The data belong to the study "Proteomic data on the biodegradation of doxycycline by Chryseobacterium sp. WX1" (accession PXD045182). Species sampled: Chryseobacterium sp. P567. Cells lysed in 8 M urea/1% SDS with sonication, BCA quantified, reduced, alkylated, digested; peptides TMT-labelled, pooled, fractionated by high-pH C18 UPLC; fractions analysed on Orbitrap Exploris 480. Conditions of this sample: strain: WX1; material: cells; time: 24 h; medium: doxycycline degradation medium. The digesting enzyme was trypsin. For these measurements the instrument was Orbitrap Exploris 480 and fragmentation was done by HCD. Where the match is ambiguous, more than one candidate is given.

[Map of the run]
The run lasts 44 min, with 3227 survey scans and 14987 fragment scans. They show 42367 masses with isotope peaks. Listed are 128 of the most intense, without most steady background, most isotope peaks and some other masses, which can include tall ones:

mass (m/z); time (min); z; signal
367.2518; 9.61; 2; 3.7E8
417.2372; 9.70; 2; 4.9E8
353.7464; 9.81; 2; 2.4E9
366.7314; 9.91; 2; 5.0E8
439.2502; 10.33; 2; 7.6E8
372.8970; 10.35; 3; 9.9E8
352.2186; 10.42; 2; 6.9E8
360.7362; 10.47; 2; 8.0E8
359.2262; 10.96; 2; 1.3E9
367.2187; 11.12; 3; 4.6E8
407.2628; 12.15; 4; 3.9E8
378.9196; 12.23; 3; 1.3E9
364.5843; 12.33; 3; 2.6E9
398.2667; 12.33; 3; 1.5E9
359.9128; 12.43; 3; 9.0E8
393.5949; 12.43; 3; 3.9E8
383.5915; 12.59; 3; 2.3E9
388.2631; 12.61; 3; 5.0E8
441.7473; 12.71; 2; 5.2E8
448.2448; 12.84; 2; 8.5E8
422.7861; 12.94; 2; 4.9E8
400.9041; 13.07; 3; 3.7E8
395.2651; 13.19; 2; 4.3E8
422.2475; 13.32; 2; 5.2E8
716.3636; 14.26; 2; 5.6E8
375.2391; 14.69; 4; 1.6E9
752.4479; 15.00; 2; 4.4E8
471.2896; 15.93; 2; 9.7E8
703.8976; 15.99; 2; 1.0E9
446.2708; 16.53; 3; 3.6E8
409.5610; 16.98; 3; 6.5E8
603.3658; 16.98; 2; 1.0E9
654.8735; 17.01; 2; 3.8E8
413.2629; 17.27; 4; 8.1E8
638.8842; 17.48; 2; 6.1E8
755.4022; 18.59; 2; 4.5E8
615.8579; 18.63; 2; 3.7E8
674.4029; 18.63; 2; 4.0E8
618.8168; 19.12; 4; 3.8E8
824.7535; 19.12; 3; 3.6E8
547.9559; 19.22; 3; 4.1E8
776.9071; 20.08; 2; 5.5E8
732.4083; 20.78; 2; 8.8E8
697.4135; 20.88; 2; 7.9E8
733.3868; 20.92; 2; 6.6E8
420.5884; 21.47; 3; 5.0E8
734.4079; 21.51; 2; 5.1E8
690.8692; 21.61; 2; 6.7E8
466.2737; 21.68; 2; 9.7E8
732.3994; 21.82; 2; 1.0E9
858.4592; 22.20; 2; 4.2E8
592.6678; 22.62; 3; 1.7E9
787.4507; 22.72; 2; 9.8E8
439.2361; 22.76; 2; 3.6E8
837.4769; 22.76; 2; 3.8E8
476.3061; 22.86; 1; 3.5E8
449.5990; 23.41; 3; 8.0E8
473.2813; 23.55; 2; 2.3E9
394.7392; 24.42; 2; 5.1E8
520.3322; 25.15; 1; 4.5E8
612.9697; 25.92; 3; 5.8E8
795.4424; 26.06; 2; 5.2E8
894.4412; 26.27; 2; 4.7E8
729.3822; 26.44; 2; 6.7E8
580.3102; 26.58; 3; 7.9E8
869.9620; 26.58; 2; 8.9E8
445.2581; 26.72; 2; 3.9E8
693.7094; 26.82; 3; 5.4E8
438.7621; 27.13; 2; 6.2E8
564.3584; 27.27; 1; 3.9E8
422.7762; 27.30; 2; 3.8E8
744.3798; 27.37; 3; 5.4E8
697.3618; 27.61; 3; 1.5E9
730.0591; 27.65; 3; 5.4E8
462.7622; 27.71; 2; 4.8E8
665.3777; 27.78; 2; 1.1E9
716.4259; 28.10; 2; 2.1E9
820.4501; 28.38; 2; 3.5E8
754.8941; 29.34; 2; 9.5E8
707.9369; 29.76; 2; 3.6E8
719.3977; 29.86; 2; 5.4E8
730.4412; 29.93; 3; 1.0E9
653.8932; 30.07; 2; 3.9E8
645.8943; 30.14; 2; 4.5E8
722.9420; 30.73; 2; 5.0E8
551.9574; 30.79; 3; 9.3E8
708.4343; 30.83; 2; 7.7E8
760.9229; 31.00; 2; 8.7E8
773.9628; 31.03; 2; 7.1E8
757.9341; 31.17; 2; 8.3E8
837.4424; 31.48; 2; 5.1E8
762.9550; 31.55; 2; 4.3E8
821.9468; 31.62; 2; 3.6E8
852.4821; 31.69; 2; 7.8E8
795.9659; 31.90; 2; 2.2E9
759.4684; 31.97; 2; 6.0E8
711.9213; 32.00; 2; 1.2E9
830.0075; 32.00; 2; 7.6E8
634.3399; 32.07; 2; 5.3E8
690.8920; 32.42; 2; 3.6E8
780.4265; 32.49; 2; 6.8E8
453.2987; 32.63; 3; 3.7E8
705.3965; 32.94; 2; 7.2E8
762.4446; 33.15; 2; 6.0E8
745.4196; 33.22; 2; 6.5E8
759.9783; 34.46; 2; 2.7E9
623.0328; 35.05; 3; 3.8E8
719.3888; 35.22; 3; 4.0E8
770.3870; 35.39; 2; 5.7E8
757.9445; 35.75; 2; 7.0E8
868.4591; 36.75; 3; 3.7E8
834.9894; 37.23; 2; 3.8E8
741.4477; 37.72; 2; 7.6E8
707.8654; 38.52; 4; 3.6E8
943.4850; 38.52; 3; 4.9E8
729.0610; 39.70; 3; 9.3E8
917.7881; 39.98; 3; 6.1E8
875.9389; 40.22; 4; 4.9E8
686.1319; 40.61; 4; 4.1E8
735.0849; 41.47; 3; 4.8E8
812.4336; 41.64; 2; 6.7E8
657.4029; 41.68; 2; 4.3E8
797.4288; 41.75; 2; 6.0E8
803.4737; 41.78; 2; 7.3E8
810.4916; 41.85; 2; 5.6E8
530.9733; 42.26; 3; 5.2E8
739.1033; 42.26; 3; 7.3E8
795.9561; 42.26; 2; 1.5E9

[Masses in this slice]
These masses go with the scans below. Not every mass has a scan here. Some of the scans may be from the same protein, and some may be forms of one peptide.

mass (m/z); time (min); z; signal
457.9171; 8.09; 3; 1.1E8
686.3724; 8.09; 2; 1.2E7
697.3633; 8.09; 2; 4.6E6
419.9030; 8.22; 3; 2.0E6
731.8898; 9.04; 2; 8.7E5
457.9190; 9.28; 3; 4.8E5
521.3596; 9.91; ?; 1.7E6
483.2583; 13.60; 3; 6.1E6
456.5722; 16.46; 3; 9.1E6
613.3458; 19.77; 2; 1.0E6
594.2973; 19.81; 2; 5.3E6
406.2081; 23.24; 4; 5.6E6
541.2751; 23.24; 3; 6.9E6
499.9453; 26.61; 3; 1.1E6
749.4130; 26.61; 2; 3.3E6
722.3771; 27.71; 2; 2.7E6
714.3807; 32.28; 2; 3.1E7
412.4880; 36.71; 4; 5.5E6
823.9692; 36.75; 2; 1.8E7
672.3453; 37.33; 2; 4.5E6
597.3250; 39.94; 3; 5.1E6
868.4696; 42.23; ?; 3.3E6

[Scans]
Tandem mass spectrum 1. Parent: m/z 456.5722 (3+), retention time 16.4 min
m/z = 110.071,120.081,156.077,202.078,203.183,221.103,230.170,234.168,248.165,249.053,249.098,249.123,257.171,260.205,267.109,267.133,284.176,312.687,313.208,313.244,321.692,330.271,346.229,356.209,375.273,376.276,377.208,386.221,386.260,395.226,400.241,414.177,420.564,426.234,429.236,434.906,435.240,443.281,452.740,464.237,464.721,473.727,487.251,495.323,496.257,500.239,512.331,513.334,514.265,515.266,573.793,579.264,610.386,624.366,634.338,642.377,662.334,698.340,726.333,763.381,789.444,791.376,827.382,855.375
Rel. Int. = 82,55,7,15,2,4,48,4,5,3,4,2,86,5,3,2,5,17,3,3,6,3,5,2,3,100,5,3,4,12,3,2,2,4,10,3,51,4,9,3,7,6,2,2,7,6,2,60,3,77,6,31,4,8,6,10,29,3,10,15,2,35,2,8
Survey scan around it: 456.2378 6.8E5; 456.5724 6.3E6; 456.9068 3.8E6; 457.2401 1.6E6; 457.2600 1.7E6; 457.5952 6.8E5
Putative peptide: [+229.1629]-M[+15.9949]SDFEHK[+229.1629]
P(correct): 99%
Source protein: DUF47 domain-containing protein (EG352_20815, A0A1Z3VXT4, Chryseobacterium indologenes)
Peak labels: [(110.07, "H immonium"), (120.08, "F immonium"), (230.17, "tag ion"), (249.10, "int. EH-H2O"), (257.17, "y2++"), (267.11, "int. EH"), (312.69, "y3-H2O++"), (321.69, "y3++"), (376.28, "y1"), (377.21, "b1"), (386.22, "y4-H2O++"), (395.23, "y4++"), (400.24, "b2-CH4SO"), (414.18, "int. FEH"), (435.24, "precursor-CH4SO+++"), (452.74, "y5++"), (464.24, "b2"), (487.25, "y6-H2O++"), (495.32, "y2-H2O"), (496.26, "y6++"), (513.33, "y2"), (515.27, "b3-CH4SO"), (579.26, "b3"), (624.37, "y3-H2O"), (642.38, "y3"), (662.33, "b4-CH4SO"), (698.34, "a4"), (726.33, "b4"), (789.44, "y4"), (791.38, "b5-CH4SO"), (827.38, "a5"), (855.38, "b5")]

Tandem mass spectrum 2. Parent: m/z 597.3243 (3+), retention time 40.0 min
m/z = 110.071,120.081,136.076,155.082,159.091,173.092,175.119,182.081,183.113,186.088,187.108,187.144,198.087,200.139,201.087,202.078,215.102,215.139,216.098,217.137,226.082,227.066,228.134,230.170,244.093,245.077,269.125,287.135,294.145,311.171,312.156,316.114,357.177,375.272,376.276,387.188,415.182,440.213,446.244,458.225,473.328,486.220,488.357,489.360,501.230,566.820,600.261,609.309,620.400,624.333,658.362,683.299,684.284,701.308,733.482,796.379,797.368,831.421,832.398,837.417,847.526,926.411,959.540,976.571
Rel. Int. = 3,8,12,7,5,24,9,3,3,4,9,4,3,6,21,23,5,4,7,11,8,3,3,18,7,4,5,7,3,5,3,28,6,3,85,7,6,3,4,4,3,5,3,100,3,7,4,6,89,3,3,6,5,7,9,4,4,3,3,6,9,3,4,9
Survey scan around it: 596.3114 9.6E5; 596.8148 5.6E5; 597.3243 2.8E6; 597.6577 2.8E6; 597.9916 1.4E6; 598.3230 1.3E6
Putative peptide: AEDVANTIENIMIK[+229.1629]
P(correct): 99%
Source protein: DUF47 domain-containing protein (EG352_20815, A0A1Z3VXT4, Chryseobacterium indologenes)
Peak labels: [(173.09, "a2"), (186.09, "int. AN"), (187.11, "int. DV-CO"), (187.14, "int. TI-CO"), (198.09, "int. NT-H2O"), (200.14, "int. NI-CO"), (201.09, "b2"), (215.10, "int. DV"), (215.14, "int. TI"), (216.10, "int. NT"), (226.08, "int. EN-H2O"), (227.07, "int. ED-H2O"), (228.13, "int. NI"), (230.17, "tag ion"), (244.09, "int. EN"), (245.08, "int. ED"), (269.13, "int. ANT-H2O"), (287.14, "int. ANT"), (316.11, "b3"), (357.18, "int. IEN"), (376.28, "y1"), (387.19, "a4"), (415.18, "b4"), (458.23, "a5"), (486.22, "b5"), (489.36, "y2"), (600.26, "b6"), (620.40, "y3"), (683.30, "b7-H2O"), (684.28, "b7-NH3"), (701.31, "b7"), (733.48, "y4"), (796.38, "b8-H2O"), (797.37, "b8-NH3"), (847.53, "y5"), (926.41, "b9-NH3"), (959.54, "y6-NH3"), (976.57, "y6")]

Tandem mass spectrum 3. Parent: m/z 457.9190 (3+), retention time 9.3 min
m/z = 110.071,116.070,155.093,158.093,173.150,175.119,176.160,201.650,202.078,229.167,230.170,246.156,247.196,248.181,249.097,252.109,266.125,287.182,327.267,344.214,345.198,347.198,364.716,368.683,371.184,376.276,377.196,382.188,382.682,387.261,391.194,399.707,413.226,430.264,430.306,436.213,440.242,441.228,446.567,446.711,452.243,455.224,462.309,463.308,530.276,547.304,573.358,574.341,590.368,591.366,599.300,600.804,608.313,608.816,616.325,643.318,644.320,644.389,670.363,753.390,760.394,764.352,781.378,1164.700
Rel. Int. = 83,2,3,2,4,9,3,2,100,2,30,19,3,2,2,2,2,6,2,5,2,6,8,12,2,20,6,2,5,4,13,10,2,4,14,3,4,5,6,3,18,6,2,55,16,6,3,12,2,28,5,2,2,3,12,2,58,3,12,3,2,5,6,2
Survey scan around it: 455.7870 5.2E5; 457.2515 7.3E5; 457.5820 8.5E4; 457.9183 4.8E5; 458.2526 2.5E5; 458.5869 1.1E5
Putative peptide: [+229.1629]-NDANHQSK[+229.1629]
P(correct): 99%
Source protein: Pyridoxamine 5'-phosphate oxidase (EU348_03595, A0A411DJ08, Chryseobacterium indologenes)
Peak labels: [(110.07, "H immonium"), (230.17, "tag ion"), (252.11, "int. NH"), (266.13, "int. HQ"), (287.18, "y3-H2O++"), (344.21, "b1"), (364.72, "y4++"), (376.28, "y1"), (382.19, "b5-H2O++"), (382.68, "b5-NH3++"), (391.19, "b5++"), (413.23, "y5-NH3++"), (441.23, "b2-H2O"), (446.71, "b6-NH3++"), (452.24, "precursor-NH3+++"), (455.22, "b6++"), (463.31, "y2"), (530.28, "b3"), (573.36, "y3-H2O"), (574.34, "y3-NH3"), (591.37, "y3"), (616.33, "a4"), (644.32, "b4"), (753.39, "a5"), (764.35, "b5-NH3"), (781.38, "b5")]

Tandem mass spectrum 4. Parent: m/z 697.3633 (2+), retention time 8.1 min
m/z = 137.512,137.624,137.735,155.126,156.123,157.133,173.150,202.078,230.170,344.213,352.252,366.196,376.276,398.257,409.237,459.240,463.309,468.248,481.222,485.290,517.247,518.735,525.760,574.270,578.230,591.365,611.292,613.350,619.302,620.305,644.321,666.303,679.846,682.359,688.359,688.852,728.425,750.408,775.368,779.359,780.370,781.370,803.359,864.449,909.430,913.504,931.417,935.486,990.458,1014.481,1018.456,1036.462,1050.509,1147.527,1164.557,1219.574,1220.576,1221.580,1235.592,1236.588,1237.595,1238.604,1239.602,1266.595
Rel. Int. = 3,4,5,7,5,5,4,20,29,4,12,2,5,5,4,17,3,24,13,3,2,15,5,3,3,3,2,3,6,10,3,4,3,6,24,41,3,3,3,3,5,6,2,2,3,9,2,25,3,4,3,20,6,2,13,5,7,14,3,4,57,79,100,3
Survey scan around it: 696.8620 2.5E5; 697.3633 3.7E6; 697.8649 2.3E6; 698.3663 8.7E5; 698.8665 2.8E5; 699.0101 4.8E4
Putative peptide: unidentified

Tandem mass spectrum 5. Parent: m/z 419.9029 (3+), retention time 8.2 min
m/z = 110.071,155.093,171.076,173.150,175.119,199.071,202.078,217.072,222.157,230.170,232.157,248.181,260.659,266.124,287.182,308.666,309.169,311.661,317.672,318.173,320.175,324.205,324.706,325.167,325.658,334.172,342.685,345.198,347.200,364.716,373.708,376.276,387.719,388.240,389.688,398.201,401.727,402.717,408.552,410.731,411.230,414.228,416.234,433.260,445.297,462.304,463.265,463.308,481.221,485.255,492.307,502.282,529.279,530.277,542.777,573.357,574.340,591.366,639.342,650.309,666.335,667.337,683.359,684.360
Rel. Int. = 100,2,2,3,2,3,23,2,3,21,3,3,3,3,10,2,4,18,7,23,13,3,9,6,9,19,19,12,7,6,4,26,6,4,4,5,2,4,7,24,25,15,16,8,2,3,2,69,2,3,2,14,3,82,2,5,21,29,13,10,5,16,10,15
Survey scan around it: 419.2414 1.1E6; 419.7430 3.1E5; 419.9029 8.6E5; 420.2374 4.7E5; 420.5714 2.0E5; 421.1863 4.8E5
Relative to scan 3, the neutral mass is about 114.05 Da lighter. Shared peaks include scan 3's y1, y2, y3 and y4++. Moved by the same mass, divided by the ion's charge: that scan's b3 to 416.23 (b2 here), b4 to 530.28 (b3 here), b5 to 667.34 (b4 here), b5++ to 334.17 (b4++ here), b6++ to 398.20 (b5++ here).
Putative peptide: [+229.1629]-DANHQSK[+229.1629]
P(correct): 99%
Source protein: Pyridoxamine 5'-phosphate oxidase (EU348_03595, A0A411DJ08, Chryseobacterium indologenes)
Peak labels: [(110.07, "H immonium"), (230.17, "tag ion"), (232.16, "y2++"), (266.12, "int. HQ"), (287.18, "y3-H2O++"), (325.17, "b4-H2O++"), (325.66, "b4-NH3++"), (334.17, "b4++"), (345.20, "b1"), (364.72, "y4++"), (376.28, "y1"), (388.24, "a2"), (389.69, "b5-NH3++"), (398.20, "b5++"), (414.23, "precursor-NH3+++"), (416.23, "b2"), (445.30, "y2-H2O"), (463.31, "y2"), (502.28, "a3"), (530.28, "b3"), (573.36, "y3-H2O"), (574.34, "y3-NH3"), (591.37, "y3"), (639.34, "a4"), (650.31, "b4-NH3"), (667.34, "b4")]

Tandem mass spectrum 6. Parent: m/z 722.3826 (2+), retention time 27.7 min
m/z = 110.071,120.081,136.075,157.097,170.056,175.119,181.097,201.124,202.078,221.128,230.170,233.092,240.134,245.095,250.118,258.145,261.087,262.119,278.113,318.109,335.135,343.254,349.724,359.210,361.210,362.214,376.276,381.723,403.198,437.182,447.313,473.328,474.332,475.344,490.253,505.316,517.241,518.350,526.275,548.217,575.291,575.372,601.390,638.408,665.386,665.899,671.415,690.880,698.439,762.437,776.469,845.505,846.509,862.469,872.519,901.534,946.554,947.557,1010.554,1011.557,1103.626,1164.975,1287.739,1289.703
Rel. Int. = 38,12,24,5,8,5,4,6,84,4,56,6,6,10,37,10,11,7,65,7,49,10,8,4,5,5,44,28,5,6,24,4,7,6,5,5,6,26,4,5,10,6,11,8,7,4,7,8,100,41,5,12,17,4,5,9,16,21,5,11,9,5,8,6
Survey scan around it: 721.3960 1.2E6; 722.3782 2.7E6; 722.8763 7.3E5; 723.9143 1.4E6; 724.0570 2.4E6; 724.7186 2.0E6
Putative peptide: NYGVTFPM[+15.9949]AAK[+229.1629]
P(correct): 90%
Source protein: Glutathione peroxidase (EG352_04020, A0A2P1DVY3, Chryseobacterium indologenes)
Peak labels: [(120.08, "F immonium"), (136.08, "Y immonium"), (230.17, "tag ion"), (240.13, "int. GVT-H2O"), (250.12, "a2"), (258.15, "int. GVT"), (261.09, "b2-NH3"), (278.11, "b2"), (318.11, "b3-NH3"), (335.14, "b3"), (349.72, "y5-CH4SO++"), (376.28, "y1"), (381.72, "y5++"), (447.31, "y2"), (517.24, "b5-H2O"), (518.35, "y3"), (601.39, "y4-CH4SO"), (665.39, "y4"), (698.44, "y5-CH4SO"), (762.44, "y5"), (845.51, "y6-CH4SO"), (946.55, "y7-CH4SO"), (1010.55, "y7")]

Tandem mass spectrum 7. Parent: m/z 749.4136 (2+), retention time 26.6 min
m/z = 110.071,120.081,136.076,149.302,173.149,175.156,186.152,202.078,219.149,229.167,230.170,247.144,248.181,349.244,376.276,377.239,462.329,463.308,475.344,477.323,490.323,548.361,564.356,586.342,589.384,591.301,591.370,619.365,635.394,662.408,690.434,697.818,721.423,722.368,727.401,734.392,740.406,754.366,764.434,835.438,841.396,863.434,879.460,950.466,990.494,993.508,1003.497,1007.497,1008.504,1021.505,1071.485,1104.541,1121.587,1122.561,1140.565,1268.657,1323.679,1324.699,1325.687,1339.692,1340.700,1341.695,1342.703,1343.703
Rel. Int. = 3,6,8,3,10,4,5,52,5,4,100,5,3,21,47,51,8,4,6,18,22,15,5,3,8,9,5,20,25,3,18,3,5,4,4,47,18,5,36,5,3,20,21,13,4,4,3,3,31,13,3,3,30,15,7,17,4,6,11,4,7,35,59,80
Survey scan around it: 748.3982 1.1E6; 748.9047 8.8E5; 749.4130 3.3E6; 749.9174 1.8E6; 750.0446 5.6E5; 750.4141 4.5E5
Putative peptide: [+229.1629]-FIEDESATK[+229.1629]
P(correct): 99%
Source protein: Pyridoxamine 5'-phosphate oxidase (EU348_03595, A0A411DJ08, Chryseobacterium indologenes)
Peak labels: [(120.08, "F immonium"), (230.17, "tag ion"), (349.24, "a1"), (376.28, "y1"), (377.24, "b1"), (462.33, "a2"), (477.32, "y2"), (490.32, "b2"), (548.36, "y3"), (591.37, "a3"), (619.37, "b3"), (635.39, "y4"), (734.39, "b4"), (740.41, "precursor-H2O++"), (764.43, "y5"), (835.44, "a5"), (863.43, "b5"), (879.46, "y6"), (950.47, "b6"), (990.49, "y7-H2O"), (993.51, "a7"), (1003.50, "b7-H2O"), (1008.50, "y7"), (1021.51, "b7"), (1104.54, "b8-H2O"), (1121.59, "y8"), (1122.56, "b8")]

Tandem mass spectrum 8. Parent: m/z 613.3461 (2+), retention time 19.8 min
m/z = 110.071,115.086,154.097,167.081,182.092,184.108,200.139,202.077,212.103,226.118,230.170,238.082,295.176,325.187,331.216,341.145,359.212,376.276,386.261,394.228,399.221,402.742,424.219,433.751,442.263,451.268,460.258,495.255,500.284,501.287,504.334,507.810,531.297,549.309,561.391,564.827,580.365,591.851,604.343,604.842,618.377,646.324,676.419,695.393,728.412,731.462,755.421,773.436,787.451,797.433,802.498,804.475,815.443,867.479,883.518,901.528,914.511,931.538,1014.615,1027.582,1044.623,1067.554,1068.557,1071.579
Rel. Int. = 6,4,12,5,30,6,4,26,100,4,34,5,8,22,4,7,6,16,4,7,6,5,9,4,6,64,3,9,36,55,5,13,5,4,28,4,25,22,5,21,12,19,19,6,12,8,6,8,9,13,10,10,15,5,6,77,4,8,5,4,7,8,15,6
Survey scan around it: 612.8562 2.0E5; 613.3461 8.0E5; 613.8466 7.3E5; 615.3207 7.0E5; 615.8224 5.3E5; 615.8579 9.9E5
Putative peptide: [+229.1629]-ETAN[+0.9840]GFK[+229.1629]
P(correct): 65%
Source protein: Gliding motility-associated C-terminal domain-containing protein (EU348_17505, A0A411DRC3, Chryseobacterium indologenes), if the peptide is right
Peak labels: [(230.17, "tag ion"), (331.22, "a1"), (359.21, "b1"), (376.28, "y1"), (460.26, "b2"), (531.30, "b3"), (580.37, "y3"), (604.34, "precursor-H2O++"), (646.32, "b4"), (695.39, "y4"), (867.48, "y6")]

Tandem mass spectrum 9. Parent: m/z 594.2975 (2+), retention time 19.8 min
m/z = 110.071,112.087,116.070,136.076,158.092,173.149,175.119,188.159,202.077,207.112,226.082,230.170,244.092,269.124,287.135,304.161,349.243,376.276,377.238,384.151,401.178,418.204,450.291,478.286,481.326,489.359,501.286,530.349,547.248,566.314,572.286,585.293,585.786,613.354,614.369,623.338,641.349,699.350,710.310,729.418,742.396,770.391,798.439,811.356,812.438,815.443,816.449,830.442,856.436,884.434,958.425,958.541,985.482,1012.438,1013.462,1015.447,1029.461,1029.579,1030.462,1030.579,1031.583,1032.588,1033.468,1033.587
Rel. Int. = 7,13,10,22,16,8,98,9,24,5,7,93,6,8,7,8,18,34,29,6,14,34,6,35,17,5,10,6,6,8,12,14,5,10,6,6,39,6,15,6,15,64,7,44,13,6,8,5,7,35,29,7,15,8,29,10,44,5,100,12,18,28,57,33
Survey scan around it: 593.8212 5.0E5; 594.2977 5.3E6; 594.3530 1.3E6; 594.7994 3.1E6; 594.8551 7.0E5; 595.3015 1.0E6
Putative peptide: [+229.1629]-FTYENER
P(correct): 90%
Source protein: 4'-phosphopantetheinyl transferase superfamily protein (EG352_09010, A0A1Z3W335, Chryseobacterium indologenes)
Peak labels: [(112.09, "R-NH3 immonium"), (136.08, "Y immonium"), (158.09, "y1-NH3"), (175.12, "y1"), (226.08, "int. EN-H2O"), (230.17, "tag ion"), (244.09, "int. EN"), (287.14, "y2-NH3"), (304.16, "y2"), (349.24, "a1"), (377.24, "b1"), (401.18, "y3-NH3"), (418.20, "y3"), (450.29, "a2"), (478.29, "b2"), (547.25, "y4"), (585.29, "precursor-H2O++"), (585.79, "precursor-NH3++"), (613.35, "a3"), (623.34, "b3-H2O"), (641.35, "b3"), (710.31, "y5"), (742.40, "a4"), (770.39, "b4"), (811.36, "y6"), (856.44, "a5"), (884.43, "b5")]

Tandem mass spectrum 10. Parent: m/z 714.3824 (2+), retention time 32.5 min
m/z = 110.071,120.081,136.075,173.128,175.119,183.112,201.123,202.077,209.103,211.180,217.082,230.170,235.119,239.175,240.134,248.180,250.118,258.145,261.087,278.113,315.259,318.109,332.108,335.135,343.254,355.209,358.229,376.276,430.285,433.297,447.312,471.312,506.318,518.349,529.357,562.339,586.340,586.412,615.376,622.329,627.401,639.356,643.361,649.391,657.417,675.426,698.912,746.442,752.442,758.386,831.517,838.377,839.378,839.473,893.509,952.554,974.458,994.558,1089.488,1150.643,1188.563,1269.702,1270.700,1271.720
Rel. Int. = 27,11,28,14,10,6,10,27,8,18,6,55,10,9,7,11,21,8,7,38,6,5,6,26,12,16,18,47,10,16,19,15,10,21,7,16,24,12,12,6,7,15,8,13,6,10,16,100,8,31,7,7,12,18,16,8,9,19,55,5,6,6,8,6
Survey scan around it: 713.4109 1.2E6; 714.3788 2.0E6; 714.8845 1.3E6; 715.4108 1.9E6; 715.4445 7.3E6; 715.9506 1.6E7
Compared with scan 6, the neutral mass is about 16.00 Da lighter. The peaks in common include scan 6's b2, b3, y1, y2 and y3. Shifted by that mass: scan 6's y4 to 649.39, y5 to 746.44, y7 to 994.56.
Putative peptide: NYGVTFPMAAK[+229.1629]
P(correct): 99%
Source protein: Glutathione peroxidase (EG352_04020, A0A2P1DVY3, Chryseobacterium indologenes)
Peak labels: [(120.08, "F immonium"), (136.08, "Y immonium"), (230.17, "tag ion"), (240.13, "int. GVT-H2O"), (250.12, "a2"), (258.15, "int. GVT"), (261.09, "b2-NH3"), (278.11, "b2"), (318.11, "b3-NH3"), (335.14, "b3"), (376.28, "y1"), (430.29, "y2-NH3"), (447.31, "y2"), (518.35, "y3"), (649.39, "y4"), (746.44, "y5"), (893.51, "y6"), (994.56, "y7"), (1150.64, "y9")]

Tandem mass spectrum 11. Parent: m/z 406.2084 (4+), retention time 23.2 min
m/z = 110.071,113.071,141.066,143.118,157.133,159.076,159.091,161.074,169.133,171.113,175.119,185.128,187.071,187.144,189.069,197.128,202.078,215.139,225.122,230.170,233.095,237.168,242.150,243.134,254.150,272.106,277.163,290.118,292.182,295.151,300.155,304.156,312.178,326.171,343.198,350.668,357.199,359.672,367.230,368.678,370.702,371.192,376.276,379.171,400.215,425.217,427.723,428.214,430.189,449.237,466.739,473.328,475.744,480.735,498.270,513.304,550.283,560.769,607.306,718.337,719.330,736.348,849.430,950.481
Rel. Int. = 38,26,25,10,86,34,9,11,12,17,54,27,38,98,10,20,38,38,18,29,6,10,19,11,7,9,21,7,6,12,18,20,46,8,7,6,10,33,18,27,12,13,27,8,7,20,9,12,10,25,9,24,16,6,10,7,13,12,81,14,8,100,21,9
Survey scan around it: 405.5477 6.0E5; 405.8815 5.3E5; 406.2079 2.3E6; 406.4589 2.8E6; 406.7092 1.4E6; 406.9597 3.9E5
Putative peptide: ALGELGMTLEGTHHR
P(correct): 99%
Source protein: Exonuclease domain-containing protein (EG352_19355, A0AAD0Z3X7, Chryseobacterium indologenes)
Peak labels: [(110.07, "H immonium"), (141.07, "int. GT-H2O"), (143.12, "int. LG-CO"), (157.13, "a2"), (159.08, "int. GT"), (161.07, "int. GM-CO"), (171.11, "int. LG"), (175.12, "y1"), (185.13, "b2"), (187.07, "int. GE"), (187.14, "int. TL-CO"), (189.07, "int. GM"), (197.13, "int. TL-H2O"), (215.14, "int. TL"), (225.12, "y3++"), (233.10, "int. MT"), (242.15, "b3"), (243.13, "int. EL"), (272.11, "int. GMT-H2O"), (290.12, "int. GMT"), (295.15, "y2-NH3"), (300.16, "int. LGE"), (304.16, "y5++"), (312.18, "y2"), (343.20, "a4"), (359.67, "y6-H2O++"), (368.68, "y6++"), (371.19, "b4"), (425.22, "y7++"), (449.24, "y3"), (466.74, "y8-H2O++"), (475.74, "y8++"), (550.28, "y4"), (560.77, "y10-H2O++"), (607.31, "y5"), (718.34, "y6-H2O"), (736.35, "y6"), (849.43, "y7"), (950.48, "y8")]

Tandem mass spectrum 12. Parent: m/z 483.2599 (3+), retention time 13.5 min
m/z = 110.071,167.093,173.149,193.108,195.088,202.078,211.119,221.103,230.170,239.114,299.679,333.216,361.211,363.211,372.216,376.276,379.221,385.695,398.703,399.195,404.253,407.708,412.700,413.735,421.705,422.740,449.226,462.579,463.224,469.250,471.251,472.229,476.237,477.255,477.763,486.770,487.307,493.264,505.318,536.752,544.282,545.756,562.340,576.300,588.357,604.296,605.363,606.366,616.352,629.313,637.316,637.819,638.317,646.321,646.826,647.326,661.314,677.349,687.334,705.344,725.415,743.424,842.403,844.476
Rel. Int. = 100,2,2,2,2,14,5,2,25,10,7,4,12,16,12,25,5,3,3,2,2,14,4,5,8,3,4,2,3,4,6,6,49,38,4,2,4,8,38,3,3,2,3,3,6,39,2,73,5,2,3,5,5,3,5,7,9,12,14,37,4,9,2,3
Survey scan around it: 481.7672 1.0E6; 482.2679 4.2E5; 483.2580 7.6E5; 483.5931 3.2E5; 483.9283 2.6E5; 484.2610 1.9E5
Putative peptide: [+229.1629]-MN[+0.9840]QTHTEK[+229.1629]
P(correct): 99%
Source protein: Pyridoxamine 5'-phosphate oxidase (EU348_03595, A0A411DJ08, Chryseobacterium indologenes)
Peak labels: [(110.07, "H immonium"), (211.12, "int. TH-CO"), (221.10, "int. TH-H2O"), (230.17, "tag ion"), (239.11, "int. TH"), (333.22, "a1"), (361.21, "b1"), (363.21, "y4-H2O++"), (372.22, "y4++"), (376.28, "y1"), (412.70, "b5-H2O++"), (413.74, "y5-H2O++"), (421.71, "b5++"), (422.74, "y5++"), (463.22, "b6-H2O++"), (472.23, "b6++"), (476.24, "b2"), (477.26, "precursor-H2O+++"), (477.76, "y6-H2O++"), (486.77, "y6++"), (487.31, "y2-H2O"), (505.32, "y2"), (536.75, "b7++"), (544.28, "y7++"), (576.30, "a3"), (588.36, "y3-H2O"), (604.30, "b3"), (606.37, "y3"), (677.35, "a4"), (687.33, "b4-H2O"), (705.34, "b4"), (725.42, "y4-H2O"), (743.42, "y4"), (842.40, "b5"), (844.48, "y5")]

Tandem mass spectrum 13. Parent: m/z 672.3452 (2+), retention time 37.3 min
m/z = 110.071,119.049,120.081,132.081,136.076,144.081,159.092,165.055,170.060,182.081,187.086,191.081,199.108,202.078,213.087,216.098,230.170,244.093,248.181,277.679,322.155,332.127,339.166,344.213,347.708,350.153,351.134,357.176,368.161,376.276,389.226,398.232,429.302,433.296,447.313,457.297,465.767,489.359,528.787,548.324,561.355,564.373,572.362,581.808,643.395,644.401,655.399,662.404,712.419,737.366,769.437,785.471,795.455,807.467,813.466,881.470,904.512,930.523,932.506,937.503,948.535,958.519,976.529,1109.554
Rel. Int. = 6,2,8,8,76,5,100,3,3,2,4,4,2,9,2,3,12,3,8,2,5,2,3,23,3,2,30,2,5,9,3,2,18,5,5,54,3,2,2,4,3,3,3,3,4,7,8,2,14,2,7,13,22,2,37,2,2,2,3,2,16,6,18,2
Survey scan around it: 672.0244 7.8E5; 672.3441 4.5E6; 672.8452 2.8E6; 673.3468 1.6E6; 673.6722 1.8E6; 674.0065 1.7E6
Putative peptide: [+229.1629]-NIPTGTYWY
P(correct): 70%
Other candidates: [+229.1629]-NLPTGTYWY (prob. 30%)
The I/L forms fit the peaks equally well.
Source protein: Gliding motility-associated C-terminal domain-containing protein (EU348_17505, A0A411DRC3, Chryseobacterium indologenes)
Peak labels under the best match: [(136.08, "Y immonium"), (159.09, "W immonium"), (182.08, "y1"), (199.11, "int. PT"), (230.17, "tag ion"), (344.21, "b1"), (350.15, "y2-H2O"), (357.18, "int. PTGT"), (368.16, "y2"), (429.30, "a2"), (457.30, "b2"), (655.40, "b4"), (712.42, "b5"), (785.47, "a6"), (795.46, "b6-H2O"), (813.47, "b6"), (948.54, "a7"), (958.52, "b7-H2O"), (976.53, "b7")]

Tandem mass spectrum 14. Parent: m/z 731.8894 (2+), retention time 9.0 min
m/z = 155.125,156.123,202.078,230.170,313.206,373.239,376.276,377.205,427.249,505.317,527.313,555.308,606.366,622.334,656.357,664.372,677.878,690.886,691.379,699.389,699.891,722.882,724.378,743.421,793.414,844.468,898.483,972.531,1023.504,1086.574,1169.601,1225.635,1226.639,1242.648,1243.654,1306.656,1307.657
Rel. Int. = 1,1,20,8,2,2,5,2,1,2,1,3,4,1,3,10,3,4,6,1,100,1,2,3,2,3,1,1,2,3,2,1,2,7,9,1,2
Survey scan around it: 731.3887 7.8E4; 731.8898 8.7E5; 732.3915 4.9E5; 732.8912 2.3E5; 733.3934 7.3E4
Relative to scan 12, this peptide measures about 15.01 Da heavier. The peaks in common include that scan's y1, y2, y3, y4 and y5.
Putative peptide: [+229.1629]-M[+15.9949]NQTHTEK[+229.1629]
P(correct): 90%
Source protein: Pyridoxamine 5'-phosphate oxidase (EU348_03595, A0A411DJ08, Chryseobacterium indologenes)
Peak labels: [(230.17, "tag ion"), (376.28, "y1"), (377.21, "b1"), (427.25, "b2-CH4SO"), (505.32, "y2"), (555.31, "b3-CH4SO"), (606.37, "y3"), (656.36, "b4-CH4SO"), (699.89, "precursor-CH4SO++"), (722.88, "precursor-H2O++"), (743.42, "y4"), (793.41, "b5-CH4SO"), (844.47, "y5"), (972.53, "y6"), (1023.50, "b7-CH4SO"), (1086.57, "y7")]

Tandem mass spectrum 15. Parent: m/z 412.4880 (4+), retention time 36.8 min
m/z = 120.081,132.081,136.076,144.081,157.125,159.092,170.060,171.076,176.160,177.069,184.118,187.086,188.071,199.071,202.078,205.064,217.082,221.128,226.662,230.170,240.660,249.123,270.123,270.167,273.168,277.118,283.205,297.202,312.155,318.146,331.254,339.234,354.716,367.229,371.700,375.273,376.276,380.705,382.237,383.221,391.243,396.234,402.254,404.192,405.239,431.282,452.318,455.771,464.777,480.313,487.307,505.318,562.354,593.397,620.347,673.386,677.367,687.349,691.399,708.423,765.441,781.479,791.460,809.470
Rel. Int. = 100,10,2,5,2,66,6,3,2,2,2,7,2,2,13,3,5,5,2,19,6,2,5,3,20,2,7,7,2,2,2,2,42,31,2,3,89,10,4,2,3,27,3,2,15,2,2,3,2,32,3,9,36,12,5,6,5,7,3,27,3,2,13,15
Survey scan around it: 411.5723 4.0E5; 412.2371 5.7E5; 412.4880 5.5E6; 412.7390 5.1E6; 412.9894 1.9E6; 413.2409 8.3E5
Putative peptide: [+229.1629]-HLLDTFEWK[+229.1629]
P(correct): 99%
Source protein: Gliding motility lipoprotein GldD (gldD, A0A411DQQ6, Chryseobacterium indologenes)
Peak labels: [(120.08, "F immonium"), (159.09, "W immonium"), (184.12, "b1++"), (199.07, "int. DT-H2O"), (217.08, "int. DT"), (221.13, "int. TF-CO"), (230.17, "tag ion"), (240.66, "b2++"), (249.12, "int. TF"), (273.17, "y2-NH3++"), (277.12, "int. FE"), (297.20, "b3++"), (339.23, "a1"), (354.72, "b4++"), (367.23, "b1"), (376.28, "y1"), (396.23, "b5-H2O++"), (405.24, "b5++"), (452.32, "a2"), (480.31, "b2"), (562.35, "y2"), (593.40, "b3"), (673.39, "y3-H2O"), (691.40, "y3"), (708.42, "b4"), (781.48, "a5"), (791.46, "b5-H2O"), (809.47, "b5")]

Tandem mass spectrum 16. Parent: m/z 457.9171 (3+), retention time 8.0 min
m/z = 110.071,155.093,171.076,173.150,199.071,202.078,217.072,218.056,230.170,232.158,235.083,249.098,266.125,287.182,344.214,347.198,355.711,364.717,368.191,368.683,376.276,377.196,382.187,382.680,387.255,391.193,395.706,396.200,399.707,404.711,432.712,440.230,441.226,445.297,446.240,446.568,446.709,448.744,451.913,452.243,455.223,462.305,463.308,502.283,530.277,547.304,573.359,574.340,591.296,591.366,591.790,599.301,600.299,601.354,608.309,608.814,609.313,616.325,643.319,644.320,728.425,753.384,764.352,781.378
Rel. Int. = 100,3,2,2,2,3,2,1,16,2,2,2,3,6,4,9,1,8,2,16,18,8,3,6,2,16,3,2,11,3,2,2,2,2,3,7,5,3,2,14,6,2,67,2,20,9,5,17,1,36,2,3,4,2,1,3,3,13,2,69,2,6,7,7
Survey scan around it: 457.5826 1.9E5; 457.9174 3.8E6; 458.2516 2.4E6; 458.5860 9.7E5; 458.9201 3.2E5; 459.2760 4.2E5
The same precursor as scan 3. Shared peaks include scan 3's b4, b5, b5++, b6++, y1, y2, y3 and y4++.
Putative peptide: [+229.1629]-NDANHQSK[+229.1629]
P(correct): 99%
Source protein: Pyridoxamine 5'-phosphate oxidase (EU348_03595, A0A411DJ08, Chryseobacterium indologenes)
Peak labels: [(110.07, "H immonium"), (230.17, "tag ion"), (232.16, "y2++"), (266.13, "int. HQ"), (287.18, "y3-H2O++"), (344.21, "b1"), (355.71, "y4-H2O++"), (364.72, "y4++"), (376.28, "y1"), (382.19, "b5-H2O++"), (382.68, "b5-NH3++"), (391.19, "b5++"), (441.23, "b2-H2O"), (445.30, "y2-H2O"), (446.71, "b6-NH3++"), (448.74, "y6-NH3++"), (451.91, "precursor-H2O+++"), (452.24, "precursor-NH3+++"), (455.22, "b6++"), (463.31, "y2"), (502.28, "a3"), (530.28, "b3"), (573.36, "y3-H2O"), (574.34, "y3-NH3"), (591.37, "y3"), (616.33, "a4"), (644.32, "b4"), (728.43, "y4"), (753.38, "a5"), (764.35, "b5-NH3"), (781.38, "b5")]

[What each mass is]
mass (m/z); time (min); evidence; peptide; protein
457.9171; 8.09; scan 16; [+229.1629]-NDANHQSK[+229.1629]; Pyridoxamine 5'-phosphate oxidase (A0A411DJ08)
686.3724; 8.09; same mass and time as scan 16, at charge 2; [+229.1629]-NDANHQSK[+229.1629]; Pyridoxamine 5'-phosphate oxidase (A0A411DJ08)
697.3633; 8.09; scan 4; unlabelled; -
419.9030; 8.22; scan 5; [+229.1629]-DANHQSK[+229.1629]; Pyridoxamine 5'-phosphate oxidase (A0A411DJ08)
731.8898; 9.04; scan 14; [+229.1629]-M[+15.9949]NQTHTEK[+229.1629]; Pyridoxamine 5'-phosphate oxidase (A0A411DJ08)
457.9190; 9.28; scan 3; [+229.1629]-NDANHQSK[+229.1629]; Pyridoxamine 5'-phosphate oxidase (A0A411DJ08)
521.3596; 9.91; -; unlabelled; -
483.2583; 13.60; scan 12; [+229.1629]-MN[+0.9840]QTHTEK[+229.1629]; Pyridoxamine 5'-phosphate oxidase (A0A411DJ08)
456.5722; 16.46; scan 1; [+229.1629]-M[+15.9949]SDFEHK[+229.1629]; DUF47 domain-containing protein (A0A1Z3VXT4)
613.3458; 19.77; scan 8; [+229.1629]-ETAN[+0.9840]GFK[+229.1629] (uncertain); Gliding motility-associated C-terminal domain-containing protein (A0A411DRC3), if the peptide is right
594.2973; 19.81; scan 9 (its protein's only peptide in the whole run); [+229.1629]-FTYENER; 4'-phosphopantetheinyl transferase superfamily protein (A0A1Z3W335) (rests on one peptide)
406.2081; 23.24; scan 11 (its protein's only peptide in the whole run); ALGELGMTLEGTHHR; Exonuclease domain-containing protein (A0AAD0Z3X7) (rests on one peptide)
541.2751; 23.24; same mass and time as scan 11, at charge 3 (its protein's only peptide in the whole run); ALGELGMTLEGTHHR; Exonuclease domain-containing protein (A0AAD0Z3X7) (rests on one peptide)
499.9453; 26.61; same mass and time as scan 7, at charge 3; [+229.1629]-FIEDESATK[+229.1629]; Pyridoxamine 5'-phosphate oxidase (A0A411DJ08)
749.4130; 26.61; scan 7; [+229.1629]-FIEDESATK[+229.1629]; Pyridoxamine 5'-phosphate oxidase (A0A411DJ08)
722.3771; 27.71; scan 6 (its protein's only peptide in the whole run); NYGVTFPM[+15.9949]AAK[+229.1629]; Glutathione peroxidase (A0A2P1DVY3) (rests on one peptide)
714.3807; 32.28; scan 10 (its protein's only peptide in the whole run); NYGVTFPMAAK[+229.1629]; Glutathione peroxidase (A0A2P1DVY3) (rests on one peptide)
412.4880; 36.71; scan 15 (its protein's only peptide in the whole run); [+229.1629]-HLLDTFEWK[+229.1629]; gldD (rests on one peptide)
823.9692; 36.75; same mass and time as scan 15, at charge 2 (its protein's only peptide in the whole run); [+229.1629]-HLLDTFEWK[+229.1629]; gldD (rests on one peptide)
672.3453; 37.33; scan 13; [+229.1629]-NIPTGTYWY (I or L uncertain); Gliding motility-associated C-terminal domain-containing protein (A0A411DRC3)
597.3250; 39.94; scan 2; AEDVANTIENIMIK[+229.1629]; DUF47 domain-containing protein (A0A1Z3VXT4)
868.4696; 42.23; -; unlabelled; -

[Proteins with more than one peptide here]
- Scans 1 and 2: 2 peptides of DUF47 domain-containing protein (EG352_20815, A0A1Z3VXT4, Chryseobacterium indologenes). These scans cover residues 53-59 and 197-210 of its 212 residues.
- Scans 3, 5, 7, 12, 14 and 16: 4 peptides of Pyridoxamine 5'-phosphate oxidase (EU348_03595, A0A411DJ08, Chryseobacterium indologenes). These scans cover residues 1-8, 76-84 and 165-172 of its 172 residues.